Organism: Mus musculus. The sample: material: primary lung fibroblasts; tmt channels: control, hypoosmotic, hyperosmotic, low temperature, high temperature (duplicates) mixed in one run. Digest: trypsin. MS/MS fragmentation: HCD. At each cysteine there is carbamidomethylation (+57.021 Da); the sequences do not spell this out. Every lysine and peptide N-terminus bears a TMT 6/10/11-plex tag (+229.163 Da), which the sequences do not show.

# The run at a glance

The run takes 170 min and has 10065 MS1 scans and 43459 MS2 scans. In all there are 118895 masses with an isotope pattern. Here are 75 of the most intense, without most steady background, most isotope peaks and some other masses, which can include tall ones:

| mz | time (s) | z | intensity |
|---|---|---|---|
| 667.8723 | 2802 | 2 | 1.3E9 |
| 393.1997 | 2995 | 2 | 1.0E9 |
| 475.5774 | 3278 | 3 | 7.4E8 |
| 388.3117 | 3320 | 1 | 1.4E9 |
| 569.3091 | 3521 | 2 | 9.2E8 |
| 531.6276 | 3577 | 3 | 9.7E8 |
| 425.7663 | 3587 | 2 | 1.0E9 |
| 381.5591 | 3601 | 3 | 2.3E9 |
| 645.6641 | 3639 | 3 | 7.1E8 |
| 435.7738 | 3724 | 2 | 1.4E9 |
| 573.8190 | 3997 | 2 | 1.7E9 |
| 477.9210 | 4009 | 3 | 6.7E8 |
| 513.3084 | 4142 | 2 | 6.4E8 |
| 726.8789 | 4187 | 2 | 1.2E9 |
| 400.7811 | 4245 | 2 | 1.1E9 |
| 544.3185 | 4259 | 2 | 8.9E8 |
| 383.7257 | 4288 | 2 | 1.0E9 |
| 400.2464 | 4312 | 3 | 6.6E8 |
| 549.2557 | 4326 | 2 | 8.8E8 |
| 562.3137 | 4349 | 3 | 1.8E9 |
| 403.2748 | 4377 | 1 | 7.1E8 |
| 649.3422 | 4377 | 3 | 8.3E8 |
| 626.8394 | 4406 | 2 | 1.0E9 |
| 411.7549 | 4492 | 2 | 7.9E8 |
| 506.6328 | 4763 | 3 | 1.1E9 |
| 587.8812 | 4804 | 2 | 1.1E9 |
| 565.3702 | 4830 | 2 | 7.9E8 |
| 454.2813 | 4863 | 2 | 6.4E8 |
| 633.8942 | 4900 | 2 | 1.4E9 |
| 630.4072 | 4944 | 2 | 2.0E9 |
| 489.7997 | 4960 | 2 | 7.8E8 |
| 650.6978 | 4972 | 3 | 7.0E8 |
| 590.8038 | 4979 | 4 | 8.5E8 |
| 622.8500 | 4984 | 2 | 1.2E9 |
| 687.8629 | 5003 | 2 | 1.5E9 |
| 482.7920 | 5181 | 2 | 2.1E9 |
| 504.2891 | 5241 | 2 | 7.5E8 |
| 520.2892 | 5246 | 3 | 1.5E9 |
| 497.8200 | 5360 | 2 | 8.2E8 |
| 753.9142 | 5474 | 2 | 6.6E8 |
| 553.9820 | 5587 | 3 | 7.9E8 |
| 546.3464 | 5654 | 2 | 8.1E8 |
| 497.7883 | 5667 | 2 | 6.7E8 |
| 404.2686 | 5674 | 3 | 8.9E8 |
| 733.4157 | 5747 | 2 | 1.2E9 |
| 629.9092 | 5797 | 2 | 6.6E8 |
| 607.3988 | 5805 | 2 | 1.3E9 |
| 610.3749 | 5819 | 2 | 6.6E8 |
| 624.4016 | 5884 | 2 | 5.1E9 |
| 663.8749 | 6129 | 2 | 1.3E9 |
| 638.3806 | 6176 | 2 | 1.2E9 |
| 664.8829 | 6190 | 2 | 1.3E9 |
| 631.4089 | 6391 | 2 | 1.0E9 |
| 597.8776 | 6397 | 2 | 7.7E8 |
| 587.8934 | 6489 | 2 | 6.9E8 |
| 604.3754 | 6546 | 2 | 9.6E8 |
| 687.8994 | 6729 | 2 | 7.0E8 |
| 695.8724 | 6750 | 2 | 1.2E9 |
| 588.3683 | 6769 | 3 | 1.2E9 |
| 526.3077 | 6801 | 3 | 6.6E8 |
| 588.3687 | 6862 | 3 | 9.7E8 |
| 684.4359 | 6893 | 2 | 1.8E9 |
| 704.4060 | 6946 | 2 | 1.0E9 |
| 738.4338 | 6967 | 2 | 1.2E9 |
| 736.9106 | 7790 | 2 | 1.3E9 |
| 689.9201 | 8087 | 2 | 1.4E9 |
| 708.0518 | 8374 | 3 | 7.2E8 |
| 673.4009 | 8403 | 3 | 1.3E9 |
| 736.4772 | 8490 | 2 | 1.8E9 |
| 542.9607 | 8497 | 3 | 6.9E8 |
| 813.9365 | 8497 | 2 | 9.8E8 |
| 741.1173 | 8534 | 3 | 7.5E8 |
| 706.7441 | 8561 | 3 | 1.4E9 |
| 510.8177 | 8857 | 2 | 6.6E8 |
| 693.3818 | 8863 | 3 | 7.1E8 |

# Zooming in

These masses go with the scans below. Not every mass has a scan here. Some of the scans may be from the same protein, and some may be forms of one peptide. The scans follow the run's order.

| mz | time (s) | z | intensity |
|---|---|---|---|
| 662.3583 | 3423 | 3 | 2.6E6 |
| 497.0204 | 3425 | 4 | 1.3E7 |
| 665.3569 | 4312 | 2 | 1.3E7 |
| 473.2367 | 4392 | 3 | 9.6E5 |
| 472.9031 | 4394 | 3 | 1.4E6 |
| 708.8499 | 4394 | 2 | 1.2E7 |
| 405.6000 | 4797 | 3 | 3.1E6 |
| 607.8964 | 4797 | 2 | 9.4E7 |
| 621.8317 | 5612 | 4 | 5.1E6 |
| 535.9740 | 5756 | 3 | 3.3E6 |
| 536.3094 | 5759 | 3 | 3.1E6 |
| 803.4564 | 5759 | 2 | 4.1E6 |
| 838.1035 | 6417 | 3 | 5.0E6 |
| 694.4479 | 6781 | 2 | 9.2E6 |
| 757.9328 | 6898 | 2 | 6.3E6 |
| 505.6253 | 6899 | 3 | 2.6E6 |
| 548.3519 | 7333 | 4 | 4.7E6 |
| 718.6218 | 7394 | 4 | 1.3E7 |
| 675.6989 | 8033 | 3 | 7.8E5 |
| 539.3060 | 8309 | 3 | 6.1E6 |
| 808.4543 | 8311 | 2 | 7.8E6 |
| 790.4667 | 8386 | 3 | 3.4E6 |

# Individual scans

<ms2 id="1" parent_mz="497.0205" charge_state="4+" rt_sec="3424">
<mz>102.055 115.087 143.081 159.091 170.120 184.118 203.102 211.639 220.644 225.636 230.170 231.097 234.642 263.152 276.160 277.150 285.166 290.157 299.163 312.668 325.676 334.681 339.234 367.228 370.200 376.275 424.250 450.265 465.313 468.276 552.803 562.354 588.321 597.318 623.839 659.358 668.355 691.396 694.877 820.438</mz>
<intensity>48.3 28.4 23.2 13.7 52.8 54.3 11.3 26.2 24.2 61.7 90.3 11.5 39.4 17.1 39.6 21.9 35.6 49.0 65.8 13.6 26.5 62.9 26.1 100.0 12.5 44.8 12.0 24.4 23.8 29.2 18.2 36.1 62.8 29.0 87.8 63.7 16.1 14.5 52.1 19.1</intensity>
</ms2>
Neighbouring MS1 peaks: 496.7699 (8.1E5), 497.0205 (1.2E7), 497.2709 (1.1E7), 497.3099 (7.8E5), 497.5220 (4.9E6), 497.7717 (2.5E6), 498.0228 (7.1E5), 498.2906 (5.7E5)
Best hit: HTEAAAAQREEWK (very strong)
From: Heterogeneous nuclear ribonucleoprotein D0 (Hnrnpd, Q60668)
Peak annotations:
m/z 376.275: y1
m/z 562.354: y2
m/z 691.396: y3
m/z 820.438: y4
m/z 552.803: y6^2
m/z 588.321: y7^2
m/z 623.839: y8^2
m/z 659.358: y9^2
m/z 694.877: y10^2
m/z 367.228: b1
m/z 184.118: b1^2
m/z 468.276: b2
m/z 234.642: b2^2
m/z 597.318: b3
m/z 299.163: b3^2
m/z 668.355: b4
m/z 334.681: b4^2
m/z 370.200: b5^2
m/z 450.265: b2-18
m/z 225.636: b2-18^2
m/z 290.157: b3-18^2
m/z 325.676: b4-18^2
m/z 339.234: a1
m/z 115.087: internal-AA-28
m/z 143.081: internal-AA
m/z 203.102: internal-TE-28
m/z 231.097: internal-TE
m/z 285.166: internal-QR
m/z 102.055: imm(E)
m/z 159.091: imm(W)
m/z 230.170: whole tag

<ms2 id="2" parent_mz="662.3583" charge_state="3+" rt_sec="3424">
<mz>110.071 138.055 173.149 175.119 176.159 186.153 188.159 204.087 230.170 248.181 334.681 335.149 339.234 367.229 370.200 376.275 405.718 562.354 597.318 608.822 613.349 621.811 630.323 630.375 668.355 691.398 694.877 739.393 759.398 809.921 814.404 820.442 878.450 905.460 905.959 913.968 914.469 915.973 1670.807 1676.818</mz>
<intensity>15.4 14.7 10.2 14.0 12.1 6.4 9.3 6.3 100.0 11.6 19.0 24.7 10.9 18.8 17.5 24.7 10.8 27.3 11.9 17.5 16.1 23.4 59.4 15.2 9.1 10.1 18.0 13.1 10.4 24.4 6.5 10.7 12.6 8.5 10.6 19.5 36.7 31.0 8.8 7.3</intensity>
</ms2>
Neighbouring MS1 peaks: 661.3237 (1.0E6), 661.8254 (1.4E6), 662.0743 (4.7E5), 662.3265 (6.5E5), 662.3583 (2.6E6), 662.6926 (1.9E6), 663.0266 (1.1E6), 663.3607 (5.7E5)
The same neutral mass as scan 1, in a different charge state and at about the same time. Shared peaks include that scan's b4, b4^2, b5^2, y1, y2, y3, y4 and y10^2.
Best hit: HTEAAAAQREEWK (very strong)
From: Heterogeneous nuclear ribonucleoprotein D0 (Hnrnpd, Q60668)
Peak annotations:
m/z 376.275: y1
m/z 562.354: y2
m/z 691.398: y3
m/z 820.442: y4
m/z 694.877: y10^2
m/z 759.398: y11^2
m/z 809.921: y12^2
m/z 367.229: b1
m/z 597.318: b3
m/z 668.355: b4
m/z 334.681: b4^2
m/z 739.393: b5
m/z 370.200: b5^2
m/z 405.718: b6^2
m/z 339.234: a1
m/z 110.071: imm(H)
m/z 230.170: whole tag

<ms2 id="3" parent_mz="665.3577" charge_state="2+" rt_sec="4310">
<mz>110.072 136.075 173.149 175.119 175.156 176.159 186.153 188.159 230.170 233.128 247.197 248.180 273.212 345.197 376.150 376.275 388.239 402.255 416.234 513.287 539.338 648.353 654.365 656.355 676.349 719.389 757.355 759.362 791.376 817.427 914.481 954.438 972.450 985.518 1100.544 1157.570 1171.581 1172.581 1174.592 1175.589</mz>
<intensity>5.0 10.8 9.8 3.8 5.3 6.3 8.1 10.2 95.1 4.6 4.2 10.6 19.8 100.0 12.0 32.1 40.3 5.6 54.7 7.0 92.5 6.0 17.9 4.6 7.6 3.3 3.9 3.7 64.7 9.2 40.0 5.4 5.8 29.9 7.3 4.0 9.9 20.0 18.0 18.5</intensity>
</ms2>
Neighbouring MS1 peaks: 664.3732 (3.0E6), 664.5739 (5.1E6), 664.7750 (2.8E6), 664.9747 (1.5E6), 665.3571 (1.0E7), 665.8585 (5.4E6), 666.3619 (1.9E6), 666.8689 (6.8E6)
Best hit: DAPYDYK (very strong)
From: Serine/threonine-protein kinase 10 (Stk10, O55098)
Peak annotations:
m/z 376.275: y1
m/z 539.338: y2
m/z 654.365: y3
m/z 817.427: y4
m/z 914.481: y5
m/z 985.518: y6
m/z 345.197: b1
m/z 416.234: b2
m/z 513.287: b3
m/z 676.349: b4
m/z 791.376: b5
m/z 954.438: b6
m/z 388.239: a2
m/z 648.353: a4
m/z 656.355: parent-18^2
m/z 376.150: internal-PYD
m/z 136.075: imm(Y)
m/z 230.170: whole tag

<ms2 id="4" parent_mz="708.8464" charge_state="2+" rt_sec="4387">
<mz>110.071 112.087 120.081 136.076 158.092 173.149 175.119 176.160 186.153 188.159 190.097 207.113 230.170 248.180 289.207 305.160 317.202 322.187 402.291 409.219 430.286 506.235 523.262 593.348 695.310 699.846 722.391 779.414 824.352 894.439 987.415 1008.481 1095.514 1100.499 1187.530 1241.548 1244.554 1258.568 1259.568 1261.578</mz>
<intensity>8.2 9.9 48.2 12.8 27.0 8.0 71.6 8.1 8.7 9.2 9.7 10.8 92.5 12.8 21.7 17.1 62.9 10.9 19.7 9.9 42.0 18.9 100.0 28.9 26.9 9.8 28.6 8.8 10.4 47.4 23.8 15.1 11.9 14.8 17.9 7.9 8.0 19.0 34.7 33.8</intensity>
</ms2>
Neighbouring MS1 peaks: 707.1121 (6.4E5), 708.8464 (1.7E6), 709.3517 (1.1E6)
Best hit: SIYEGDNSFR (strong)
From: RWD domain-containing protein 4 (Rwdd4, Q9CPR1)
Peak annotations:
m/z 175.119: y1
m/z 322.187: y2
m/z 409.219: y3
m/z 523.262: y4
m/z 695.310: y6
m/z 824.352: y7
m/z 987.415: y8
m/z 1100.499: y9
m/z 317.202: b1
m/z 430.286: b2
m/z 593.348: b3
m/z 722.391: b4
m/z 779.414: b5
m/z 894.439: b6
m/z 1008.481: b7
m/z 1095.514: b8
m/z 158.092: y1-17
m/z 305.160: y2-17
m/z 506.235: y4-17
m/z 289.207: a1
m/z 402.291: a2
m/z 699.846: parent-18^2
m/z 112.087: imm(R-17)
m/z 120.081: imm(F)
m/z 136.076: imm(Y)
m/z 230.170: whole tag

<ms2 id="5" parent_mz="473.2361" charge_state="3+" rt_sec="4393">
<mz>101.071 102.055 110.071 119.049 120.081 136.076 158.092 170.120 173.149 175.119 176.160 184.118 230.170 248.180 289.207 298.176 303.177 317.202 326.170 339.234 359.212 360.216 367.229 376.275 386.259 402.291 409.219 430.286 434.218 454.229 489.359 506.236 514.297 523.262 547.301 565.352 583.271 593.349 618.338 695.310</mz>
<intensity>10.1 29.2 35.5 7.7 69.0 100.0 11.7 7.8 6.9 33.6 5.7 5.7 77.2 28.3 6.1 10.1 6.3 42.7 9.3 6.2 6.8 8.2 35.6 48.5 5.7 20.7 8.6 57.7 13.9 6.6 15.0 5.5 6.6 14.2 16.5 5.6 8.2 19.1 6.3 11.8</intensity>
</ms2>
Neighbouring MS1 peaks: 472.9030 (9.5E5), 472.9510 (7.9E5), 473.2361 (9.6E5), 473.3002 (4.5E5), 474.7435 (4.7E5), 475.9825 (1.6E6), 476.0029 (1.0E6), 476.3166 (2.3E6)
Best hit: SIYEGDNSFR at M+1 (very strong)
From: RWD domain-containing protein 4 (Rwdd4, Q9CPR1)
Peak annotations:
m/z 175.119: y1
m/z 409.219: y3
m/z 523.262: y4
m/z 695.310: y6
m/z 317.202: b1
m/z 430.286: b2
m/z 593.349: b3
m/z 158.092: y1-17
m/z 506.236: y4-17
m/z 289.207: a1
m/z 402.291: a2
m/z 565.352: a3
m/z 102.055: imm(E)
m/z 120.081: imm(F)
m/z 136.076: imm(Y)
m/z 230.170: whole tag

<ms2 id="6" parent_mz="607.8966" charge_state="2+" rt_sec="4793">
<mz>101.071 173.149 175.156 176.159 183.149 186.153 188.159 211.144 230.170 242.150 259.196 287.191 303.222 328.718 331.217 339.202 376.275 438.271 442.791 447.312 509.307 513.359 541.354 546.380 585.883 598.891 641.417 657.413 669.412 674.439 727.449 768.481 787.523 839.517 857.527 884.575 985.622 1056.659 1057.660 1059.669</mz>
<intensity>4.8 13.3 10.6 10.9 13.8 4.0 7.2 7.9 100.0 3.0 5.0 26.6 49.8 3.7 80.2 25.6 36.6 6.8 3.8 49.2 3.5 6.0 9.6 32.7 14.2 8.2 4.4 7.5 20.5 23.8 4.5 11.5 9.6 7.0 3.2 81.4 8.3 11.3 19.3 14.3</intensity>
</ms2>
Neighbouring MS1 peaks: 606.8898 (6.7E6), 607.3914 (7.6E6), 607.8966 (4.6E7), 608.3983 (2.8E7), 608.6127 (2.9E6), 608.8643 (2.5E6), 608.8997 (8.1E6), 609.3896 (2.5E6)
Best hit: TPLQVAK (very strong)
From: 26S proteasome non-ATPase regulatory subunit 10 (Psmd10, Q9Z2X2)
Peak annotations:
m/z 376.275: y1
m/z 447.312: y2
m/z 546.380: y3
m/z 674.439: y4
m/z 787.523: y5
m/z 884.575: y6
m/z 442.791: y6^2
m/z 331.217: b1
m/z 541.354: b3
m/z 669.412: b4
m/z 768.481: b5
m/z 839.517: b6
m/z 657.413: y4-17
m/z 303.222: a1
m/z 513.359: a3
m/z 641.417: a4
m/z 598.891: parent-18^2
m/z 183.149: internal-PL-28
m/z 211.144: internal-PL
m/z 242.150: internal-LQ
m/z 339.202: internal-PLQ
m/z 438.271: internal-PLQV
m/z 509.307: internal-PLQVA
m/z 101.071: imm(Q)
m/z 230.170: whole tag

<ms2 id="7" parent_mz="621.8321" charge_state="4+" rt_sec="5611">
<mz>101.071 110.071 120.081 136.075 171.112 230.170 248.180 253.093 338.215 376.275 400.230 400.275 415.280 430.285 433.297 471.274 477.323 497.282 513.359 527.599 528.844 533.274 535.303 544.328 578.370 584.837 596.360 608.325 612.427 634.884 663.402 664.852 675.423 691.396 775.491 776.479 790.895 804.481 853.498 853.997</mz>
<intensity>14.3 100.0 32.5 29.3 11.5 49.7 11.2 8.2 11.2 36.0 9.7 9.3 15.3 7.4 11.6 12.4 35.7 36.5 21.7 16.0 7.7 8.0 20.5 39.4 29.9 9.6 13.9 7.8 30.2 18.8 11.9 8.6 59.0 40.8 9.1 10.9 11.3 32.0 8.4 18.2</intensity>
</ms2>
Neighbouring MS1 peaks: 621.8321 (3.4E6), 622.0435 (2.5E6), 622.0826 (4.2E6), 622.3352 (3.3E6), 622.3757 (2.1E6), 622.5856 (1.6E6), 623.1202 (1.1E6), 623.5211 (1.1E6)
Best hit: SINFLHQVCHDQTPTTK (very strong)
From: Gamma-tubulin complex component 3 (Tubgcp3, P58854)
Peak annotations:
m/z 376.275: y1
m/z 477.323: y2
m/z 578.370: y3
m/z 675.423: y4
m/z 338.215: y4^2
m/z 430.285: b2
m/z 544.328: b3
m/z 691.396: b4
m/z 804.481: b5
m/z 471.274: b6^2
m/z 535.303: b7^2
m/z 584.837: b8^2
m/z 664.852: b9^2
m/z 790.895: b11^2
m/z 527.599: b11^3
m/z 663.402: a4
m/z 253.093: internal-HD
m/z 101.071: imm(Q)
m/z 110.071: imm(H)
m/z 120.081: imm(F)
m/z 230.170: whole tag

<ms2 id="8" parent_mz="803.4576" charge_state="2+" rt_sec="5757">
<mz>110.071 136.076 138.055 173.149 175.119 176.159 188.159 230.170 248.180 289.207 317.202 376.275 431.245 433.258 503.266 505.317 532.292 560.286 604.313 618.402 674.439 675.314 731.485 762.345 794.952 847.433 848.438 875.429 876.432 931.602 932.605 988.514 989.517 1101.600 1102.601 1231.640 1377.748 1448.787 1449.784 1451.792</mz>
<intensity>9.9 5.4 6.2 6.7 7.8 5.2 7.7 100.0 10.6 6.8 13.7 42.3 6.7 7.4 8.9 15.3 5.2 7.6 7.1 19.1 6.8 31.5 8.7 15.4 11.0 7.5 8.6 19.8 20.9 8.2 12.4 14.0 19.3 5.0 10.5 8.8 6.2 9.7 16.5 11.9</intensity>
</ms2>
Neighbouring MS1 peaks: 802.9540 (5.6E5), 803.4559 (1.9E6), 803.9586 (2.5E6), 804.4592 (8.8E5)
Best hit: SNEDSLILEK (very strong)
From: PHD finger protein 14 (Phf14, Q9D4H9)
Peak annotations:
m/z 376.275: y1
m/z 505.317: y2
m/z 618.402: y3
m/z 731.485: y4
m/z 931.602: y6
m/z 317.202: b1
m/z 431.245: b2
m/z 560.286: b3
m/z 675.314: b4
m/z 762.345: b5
m/z 875.429: b6
m/z 988.514: b7
m/z 1101.600: b8
m/z 289.207: a1
m/z 532.292: a3
m/z 847.433: a6
m/z 794.952: parent-17^2
m/z 230.170: whole tag
m/z 876.432: b6 isotope

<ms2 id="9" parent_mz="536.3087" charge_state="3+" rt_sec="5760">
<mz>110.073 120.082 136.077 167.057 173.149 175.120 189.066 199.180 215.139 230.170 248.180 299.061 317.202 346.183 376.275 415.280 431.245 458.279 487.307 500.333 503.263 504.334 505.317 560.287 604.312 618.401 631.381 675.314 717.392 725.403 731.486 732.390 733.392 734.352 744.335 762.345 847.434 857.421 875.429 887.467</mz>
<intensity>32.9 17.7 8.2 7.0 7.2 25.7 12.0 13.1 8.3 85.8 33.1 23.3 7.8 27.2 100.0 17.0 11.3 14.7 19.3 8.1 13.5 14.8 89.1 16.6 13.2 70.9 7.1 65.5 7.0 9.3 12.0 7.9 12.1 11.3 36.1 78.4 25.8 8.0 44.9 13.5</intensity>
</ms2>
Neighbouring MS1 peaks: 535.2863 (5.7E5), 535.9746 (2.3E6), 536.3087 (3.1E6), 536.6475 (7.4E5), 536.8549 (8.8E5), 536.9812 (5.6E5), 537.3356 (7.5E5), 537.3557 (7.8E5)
Best hit: SNEDSLILEK at M+1 (very strong)
From: PHD finger protein 14 (Phf14, Q9D4H9)
Peak annotations:
m/z 376.275: y1
m/z 505.317: y2
m/z 618.401: y3
m/z 731.486: y4
m/z 317.202: b1
m/z 431.245: b2
m/z 560.287: b3
m/z 675.314: b4
m/z 762.345: b5
m/z 875.429: b6
m/z 487.307: y2-18
m/z 744.335: b5-18
m/z 857.421: b6-18
m/z 734.352: a5
m/z 847.434: a6
m/z 230.170: whole tag

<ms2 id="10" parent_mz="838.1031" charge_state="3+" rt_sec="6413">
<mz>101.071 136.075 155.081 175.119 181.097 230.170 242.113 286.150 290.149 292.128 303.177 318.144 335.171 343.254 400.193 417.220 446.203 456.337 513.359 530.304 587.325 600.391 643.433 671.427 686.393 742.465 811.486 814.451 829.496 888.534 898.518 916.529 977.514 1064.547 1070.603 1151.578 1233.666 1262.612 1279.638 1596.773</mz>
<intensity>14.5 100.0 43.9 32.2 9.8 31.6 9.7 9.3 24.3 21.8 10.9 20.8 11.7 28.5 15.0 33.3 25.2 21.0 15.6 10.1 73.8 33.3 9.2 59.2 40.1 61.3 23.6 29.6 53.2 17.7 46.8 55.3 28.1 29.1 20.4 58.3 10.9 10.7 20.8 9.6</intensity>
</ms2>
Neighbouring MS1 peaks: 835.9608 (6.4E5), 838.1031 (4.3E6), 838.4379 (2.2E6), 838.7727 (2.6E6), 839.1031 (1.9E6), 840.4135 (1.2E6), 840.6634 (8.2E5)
Best hit: LLGSAASSPGYQSSYQVGINQR (very strong)
From: CTTNBP2 N-terminal-like protein (Cttnbp2nl, Q99LJ0)
Peak annotations:
m/z 175.119: y1
m/z 303.177: y2
m/z 417.220: y3
m/z 530.304: y4
m/z 587.325: y5
m/z 686.393: y6
m/z 814.451: y7
m/z 977.514: y8
m/z 1064.547: y9
m/z 1151.578: y10
m/z 1279.638: y11
m/z 1596.773: y14
m/z 343.254: b1
m/z 456.337: b2
m/z 513.359: b3
m/z 600.391: b4
m/z 671.427: b5
m/z 742.465: b6
m/z 829.496: b7
m/z 916.529: b8
m/z 1070.603: b10
m/z 1233.666: b11
m/z 286.150: y2-17
m/z 400.193: y3-17
m/z 1262.612: y11-17
m/z 811.486: b7-18
m/z 898.518: b8-18
m/z 643.433: a5
m/z 888.534: a8
m/z 155.081: internal-PG
m/z 242.113: internal-SPG
m/z 292.128: internal-YQ
m/z 318.144: internal-PGY
m/z 446.203: internal-PGYQ
m/z 101.071: imm(Q)
m/z 136.075: imm(Y)
m/z 230.170: whole tag

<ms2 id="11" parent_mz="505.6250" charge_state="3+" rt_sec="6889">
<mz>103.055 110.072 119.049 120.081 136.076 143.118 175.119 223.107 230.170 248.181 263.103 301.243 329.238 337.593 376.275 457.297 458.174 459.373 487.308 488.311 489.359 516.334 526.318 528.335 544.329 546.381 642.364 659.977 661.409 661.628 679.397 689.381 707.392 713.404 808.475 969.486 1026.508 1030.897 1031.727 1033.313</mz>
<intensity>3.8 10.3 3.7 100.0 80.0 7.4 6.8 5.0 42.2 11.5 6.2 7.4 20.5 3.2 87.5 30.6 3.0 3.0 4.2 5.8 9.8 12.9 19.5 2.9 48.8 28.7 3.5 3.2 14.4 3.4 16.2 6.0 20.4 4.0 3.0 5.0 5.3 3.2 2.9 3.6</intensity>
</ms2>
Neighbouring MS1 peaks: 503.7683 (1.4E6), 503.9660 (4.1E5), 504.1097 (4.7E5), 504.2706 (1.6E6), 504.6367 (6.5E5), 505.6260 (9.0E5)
Best hit: VQSYFDGIK (very strong)
From: Presenilin-associated rhomboid-like protein, mitochondrial (Parl, Q5XJY4)
Peak annotations:
m/z 376.275: y1
m/z 489.359: y2
m/z 546.381: y3
m/z 661.409: y4
m/z 808.475: y5
m/z 329.238: b1
m/z 457.297: b2
m/z 544.329: b3
m/z 707.392: b4
m/z 969.486: b6
m/z 1026.508: b7
m/z 526.318: b3-18
m/z 689.381: b4-18
m/z 301.243: a1
m/z 516.334: a3
m/z 679.397: a4
m/z 263.103: internal-FD
m/z 120.081: imm(F)
m/z 136.076: imm(Y)
m/z 230.170: whole tag

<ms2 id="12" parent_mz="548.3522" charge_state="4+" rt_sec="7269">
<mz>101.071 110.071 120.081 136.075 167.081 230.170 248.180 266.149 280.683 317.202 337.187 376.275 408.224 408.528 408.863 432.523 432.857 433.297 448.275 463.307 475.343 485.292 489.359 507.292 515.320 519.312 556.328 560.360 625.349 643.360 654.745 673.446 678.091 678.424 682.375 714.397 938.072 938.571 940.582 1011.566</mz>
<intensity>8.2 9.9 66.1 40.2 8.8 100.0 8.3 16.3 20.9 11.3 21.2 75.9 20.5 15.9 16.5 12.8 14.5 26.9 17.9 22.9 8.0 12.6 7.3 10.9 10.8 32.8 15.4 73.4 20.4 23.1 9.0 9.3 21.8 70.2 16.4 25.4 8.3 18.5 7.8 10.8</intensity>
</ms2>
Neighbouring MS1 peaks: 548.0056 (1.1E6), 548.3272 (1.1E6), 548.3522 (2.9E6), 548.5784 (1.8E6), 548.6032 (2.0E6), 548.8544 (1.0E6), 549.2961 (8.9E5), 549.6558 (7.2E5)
Best hit: ALKEEVESLKK (very weak); or LKEAVKEESIK (very weak); or SFLILPFQRITRLK (very weak)
More than one sequence is compatible with the scan.
From: CTTNBP2 N-terminal-like protein (Cttnbp2nl, Q99LJ0), if the peptide is right
Peak annotations, assuming the first:
m/z 376.275: y1
m/z 515.320: b5^2
m/z 230.170: whole tag

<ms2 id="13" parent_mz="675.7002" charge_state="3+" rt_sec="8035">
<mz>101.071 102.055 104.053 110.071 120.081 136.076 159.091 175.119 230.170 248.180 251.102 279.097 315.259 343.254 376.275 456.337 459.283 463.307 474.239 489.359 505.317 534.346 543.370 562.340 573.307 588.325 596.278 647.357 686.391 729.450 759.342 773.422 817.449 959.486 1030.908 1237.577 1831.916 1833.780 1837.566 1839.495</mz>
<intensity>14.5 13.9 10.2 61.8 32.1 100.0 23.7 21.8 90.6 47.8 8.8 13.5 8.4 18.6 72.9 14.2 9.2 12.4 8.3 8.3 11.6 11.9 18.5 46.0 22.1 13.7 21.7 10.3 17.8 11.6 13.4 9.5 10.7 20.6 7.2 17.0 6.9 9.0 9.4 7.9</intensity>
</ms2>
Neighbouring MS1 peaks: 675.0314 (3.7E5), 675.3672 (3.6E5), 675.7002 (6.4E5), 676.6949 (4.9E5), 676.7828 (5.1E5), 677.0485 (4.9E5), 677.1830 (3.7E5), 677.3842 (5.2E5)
Best hit: DEVLSADYDLLGEK (strong)
From: Polycomb protein EED (Eed, Q921E6)
Peak annotations:
m/z 376.275: y1
m/z 505.317: y2
m/z 562.340: y3
m/z 474.239: b2
m/z 573.307: b3
m/z 686.391: b4
m/z 773.422: b5
m/z 959.486: b7
m/z 1237.577: b9
m/z 102.055: imm(E)
m/z 136.076: imm(Y)
m/z 230.170: whole tag

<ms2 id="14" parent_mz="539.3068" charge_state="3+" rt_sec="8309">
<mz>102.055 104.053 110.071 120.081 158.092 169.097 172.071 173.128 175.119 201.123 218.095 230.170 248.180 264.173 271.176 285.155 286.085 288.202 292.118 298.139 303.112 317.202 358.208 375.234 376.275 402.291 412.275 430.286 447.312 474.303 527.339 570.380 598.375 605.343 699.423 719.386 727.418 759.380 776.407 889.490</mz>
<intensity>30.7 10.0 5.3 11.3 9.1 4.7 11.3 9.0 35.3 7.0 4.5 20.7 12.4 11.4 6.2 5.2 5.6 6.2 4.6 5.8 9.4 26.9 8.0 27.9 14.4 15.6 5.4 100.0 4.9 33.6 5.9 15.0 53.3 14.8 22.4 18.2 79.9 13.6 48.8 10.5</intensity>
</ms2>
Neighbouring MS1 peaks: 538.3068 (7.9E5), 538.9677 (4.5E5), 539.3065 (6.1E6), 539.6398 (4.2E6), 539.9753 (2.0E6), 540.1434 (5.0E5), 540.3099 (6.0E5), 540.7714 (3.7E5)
Best hit: SLPAELGNMVSLR (very strong)
From: CCR4-NOT transcription complex subunit 6 (Cnot6, Q8K3P5) (or a close relative)
Peak annotations:
m/z 175.119: y1
m/z 288.202: y2
m/z 375.234: y3
m/z 474.303: y4
m/z 605.343: y5
m/z 719.386: y6
m/z 776.407: y7
m/z 889.490: y8
m/z 317.202: b1
m/z 430.286: b2
m/z 527.339: b3
m/z 598.375: b4
m/z 727.418: b5
m/z 158.092: y1-17
m/z 271.176: y2-17
m/z 358.208: y3-17
m/z 759.380: y7-17
m/z 412.275: b2-18
m/z 402.291: a2
m/z 570.380: a4
m/z 699.423: a5
m/z 169.097: internal-PA
m/z 172.071: internal-GN
m/z 173.128: internal-SL-28
m/z 201.123: internal-SL
m/z 285.155: internal-LGN
m/z 298.139: internal-PAE
m/z 303.112: internal-GNM
m/z 102.055: imm(E)
m/z 104.053: imm(M)
m/z 230.170: whole tag

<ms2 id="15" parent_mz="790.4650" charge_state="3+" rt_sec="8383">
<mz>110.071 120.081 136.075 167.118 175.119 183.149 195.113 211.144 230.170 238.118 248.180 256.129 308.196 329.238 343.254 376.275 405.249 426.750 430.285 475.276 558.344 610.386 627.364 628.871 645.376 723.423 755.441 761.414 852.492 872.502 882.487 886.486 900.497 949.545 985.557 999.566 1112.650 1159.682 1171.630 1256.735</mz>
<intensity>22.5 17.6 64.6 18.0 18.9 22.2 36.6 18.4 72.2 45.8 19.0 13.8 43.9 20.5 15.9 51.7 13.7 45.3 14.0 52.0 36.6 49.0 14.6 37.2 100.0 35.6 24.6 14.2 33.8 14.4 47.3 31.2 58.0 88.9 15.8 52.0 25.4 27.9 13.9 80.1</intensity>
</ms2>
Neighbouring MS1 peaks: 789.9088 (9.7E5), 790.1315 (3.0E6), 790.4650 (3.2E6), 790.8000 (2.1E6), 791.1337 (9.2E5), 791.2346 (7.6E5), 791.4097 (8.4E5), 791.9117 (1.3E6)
Best hit: VTQSPGTVIPPLPPPSSVLPR at M+1 (very strong)
From: Armadillo repeat-containing X-linked protein 2 (Armcx2, Q6A058)
Peak annotations:
m/z 175.119: y1
m/z 755.441: y7
m/z 852.492: y8
m/z 426.750: y8^2
m/z 949.545: y9
m/z 475.276: y9^2
m/z 1159.682: y11
m/z 1256.735: y12
m/z 628.871: y12^2
m/z 329.238: b1
m/z 430.285: b2
m/z 558.344: b3
m/z 645.376: b4
m/z 900.497: b7
m/z 999.566: b8
m/z 1112.650: b9
m/z 627.364: b4-18
m/z 882.487: b7-18
m/z 872.502: a7
m/z 167.118: internal-PP-28
m/z 183.149: internal-IP-28
m/z 195.113: internal-PP
m/z 211.144: internal-IP
m/z 238.118: internal-PGT-18
m/z 256.129: internal-PGT
m/z 308.196: internal-IPP
m/z 405.249: internal-PPLP
m/z 230.170: whole tag

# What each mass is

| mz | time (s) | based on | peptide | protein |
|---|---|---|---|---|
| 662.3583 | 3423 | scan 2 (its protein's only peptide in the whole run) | HTEAAAAQREEWK | Hnrnpd (rests on one peptide) |
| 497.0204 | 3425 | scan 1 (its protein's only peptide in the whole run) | HTEAAAAQREEWK | Hnrnpd (rests on one peptide) |
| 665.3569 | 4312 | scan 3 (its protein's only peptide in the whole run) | DAPYDYK | Stk10 (rests on one peptide) |
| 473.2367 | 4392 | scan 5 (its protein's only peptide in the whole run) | SIYEGDNSFR at M+1 | Rwdd4 (rests on one peptide) |
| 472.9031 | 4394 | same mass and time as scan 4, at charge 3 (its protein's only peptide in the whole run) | SIYEGDNSFR | Rwdd4 (rests on one peptide) |
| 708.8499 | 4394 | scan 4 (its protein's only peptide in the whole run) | SIYEGDNSFR | Rwdd4 (rests on one peptide) |
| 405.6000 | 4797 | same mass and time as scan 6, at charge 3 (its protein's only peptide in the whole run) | TPLQVAK | Psmd10 (rests on one peptide) |
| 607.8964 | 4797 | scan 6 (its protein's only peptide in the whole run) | TPLQVAK | Psmd10 (rests on one peptide) |
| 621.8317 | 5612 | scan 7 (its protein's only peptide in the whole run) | SINFLHQVCHDQTPTTK | Tubgcp3 (rests on one peptide) |
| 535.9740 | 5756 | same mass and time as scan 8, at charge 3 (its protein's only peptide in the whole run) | SNEDSLILEK | Phf14 (rests on one peptide) |
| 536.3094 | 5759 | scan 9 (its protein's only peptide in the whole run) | SNEDSLILEK at M+1 | Phf14 (rests on one peptide) |
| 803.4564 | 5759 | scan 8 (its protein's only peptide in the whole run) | SNEDSLILEK | Phf14 (rests on one peptide) |
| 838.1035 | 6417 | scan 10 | LLGSAASSPGYQSSYQVGINQR | Cttnbp2nl |
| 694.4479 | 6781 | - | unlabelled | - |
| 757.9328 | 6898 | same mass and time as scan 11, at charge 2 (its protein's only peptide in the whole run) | VQSYFDGIK | Parl (rests on one peptide) |
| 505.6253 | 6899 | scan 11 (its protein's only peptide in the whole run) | VQSYFDGIK | Parl (rests on one peptide) |
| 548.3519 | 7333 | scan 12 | ALKEEVESLKK (only a guess) | Cttnbp2nl, if the peptide is right |
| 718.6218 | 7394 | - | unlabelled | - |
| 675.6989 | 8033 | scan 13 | DEVLSADYDLLGEK | Eed |
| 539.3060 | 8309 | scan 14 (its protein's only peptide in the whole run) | SLPAELGNMVSLR | Cnot6 (or a close relative) (rests on one peptide) |
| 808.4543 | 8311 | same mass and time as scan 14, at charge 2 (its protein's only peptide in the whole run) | SLPAELGNMVSLR | Cnot6 (or a close relative) (rests on one peptide) |
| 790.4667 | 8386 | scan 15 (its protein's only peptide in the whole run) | VTQSPGTVIPPLPPPSSVLPR at M+1 | Armcx2 (rests on one peptide) |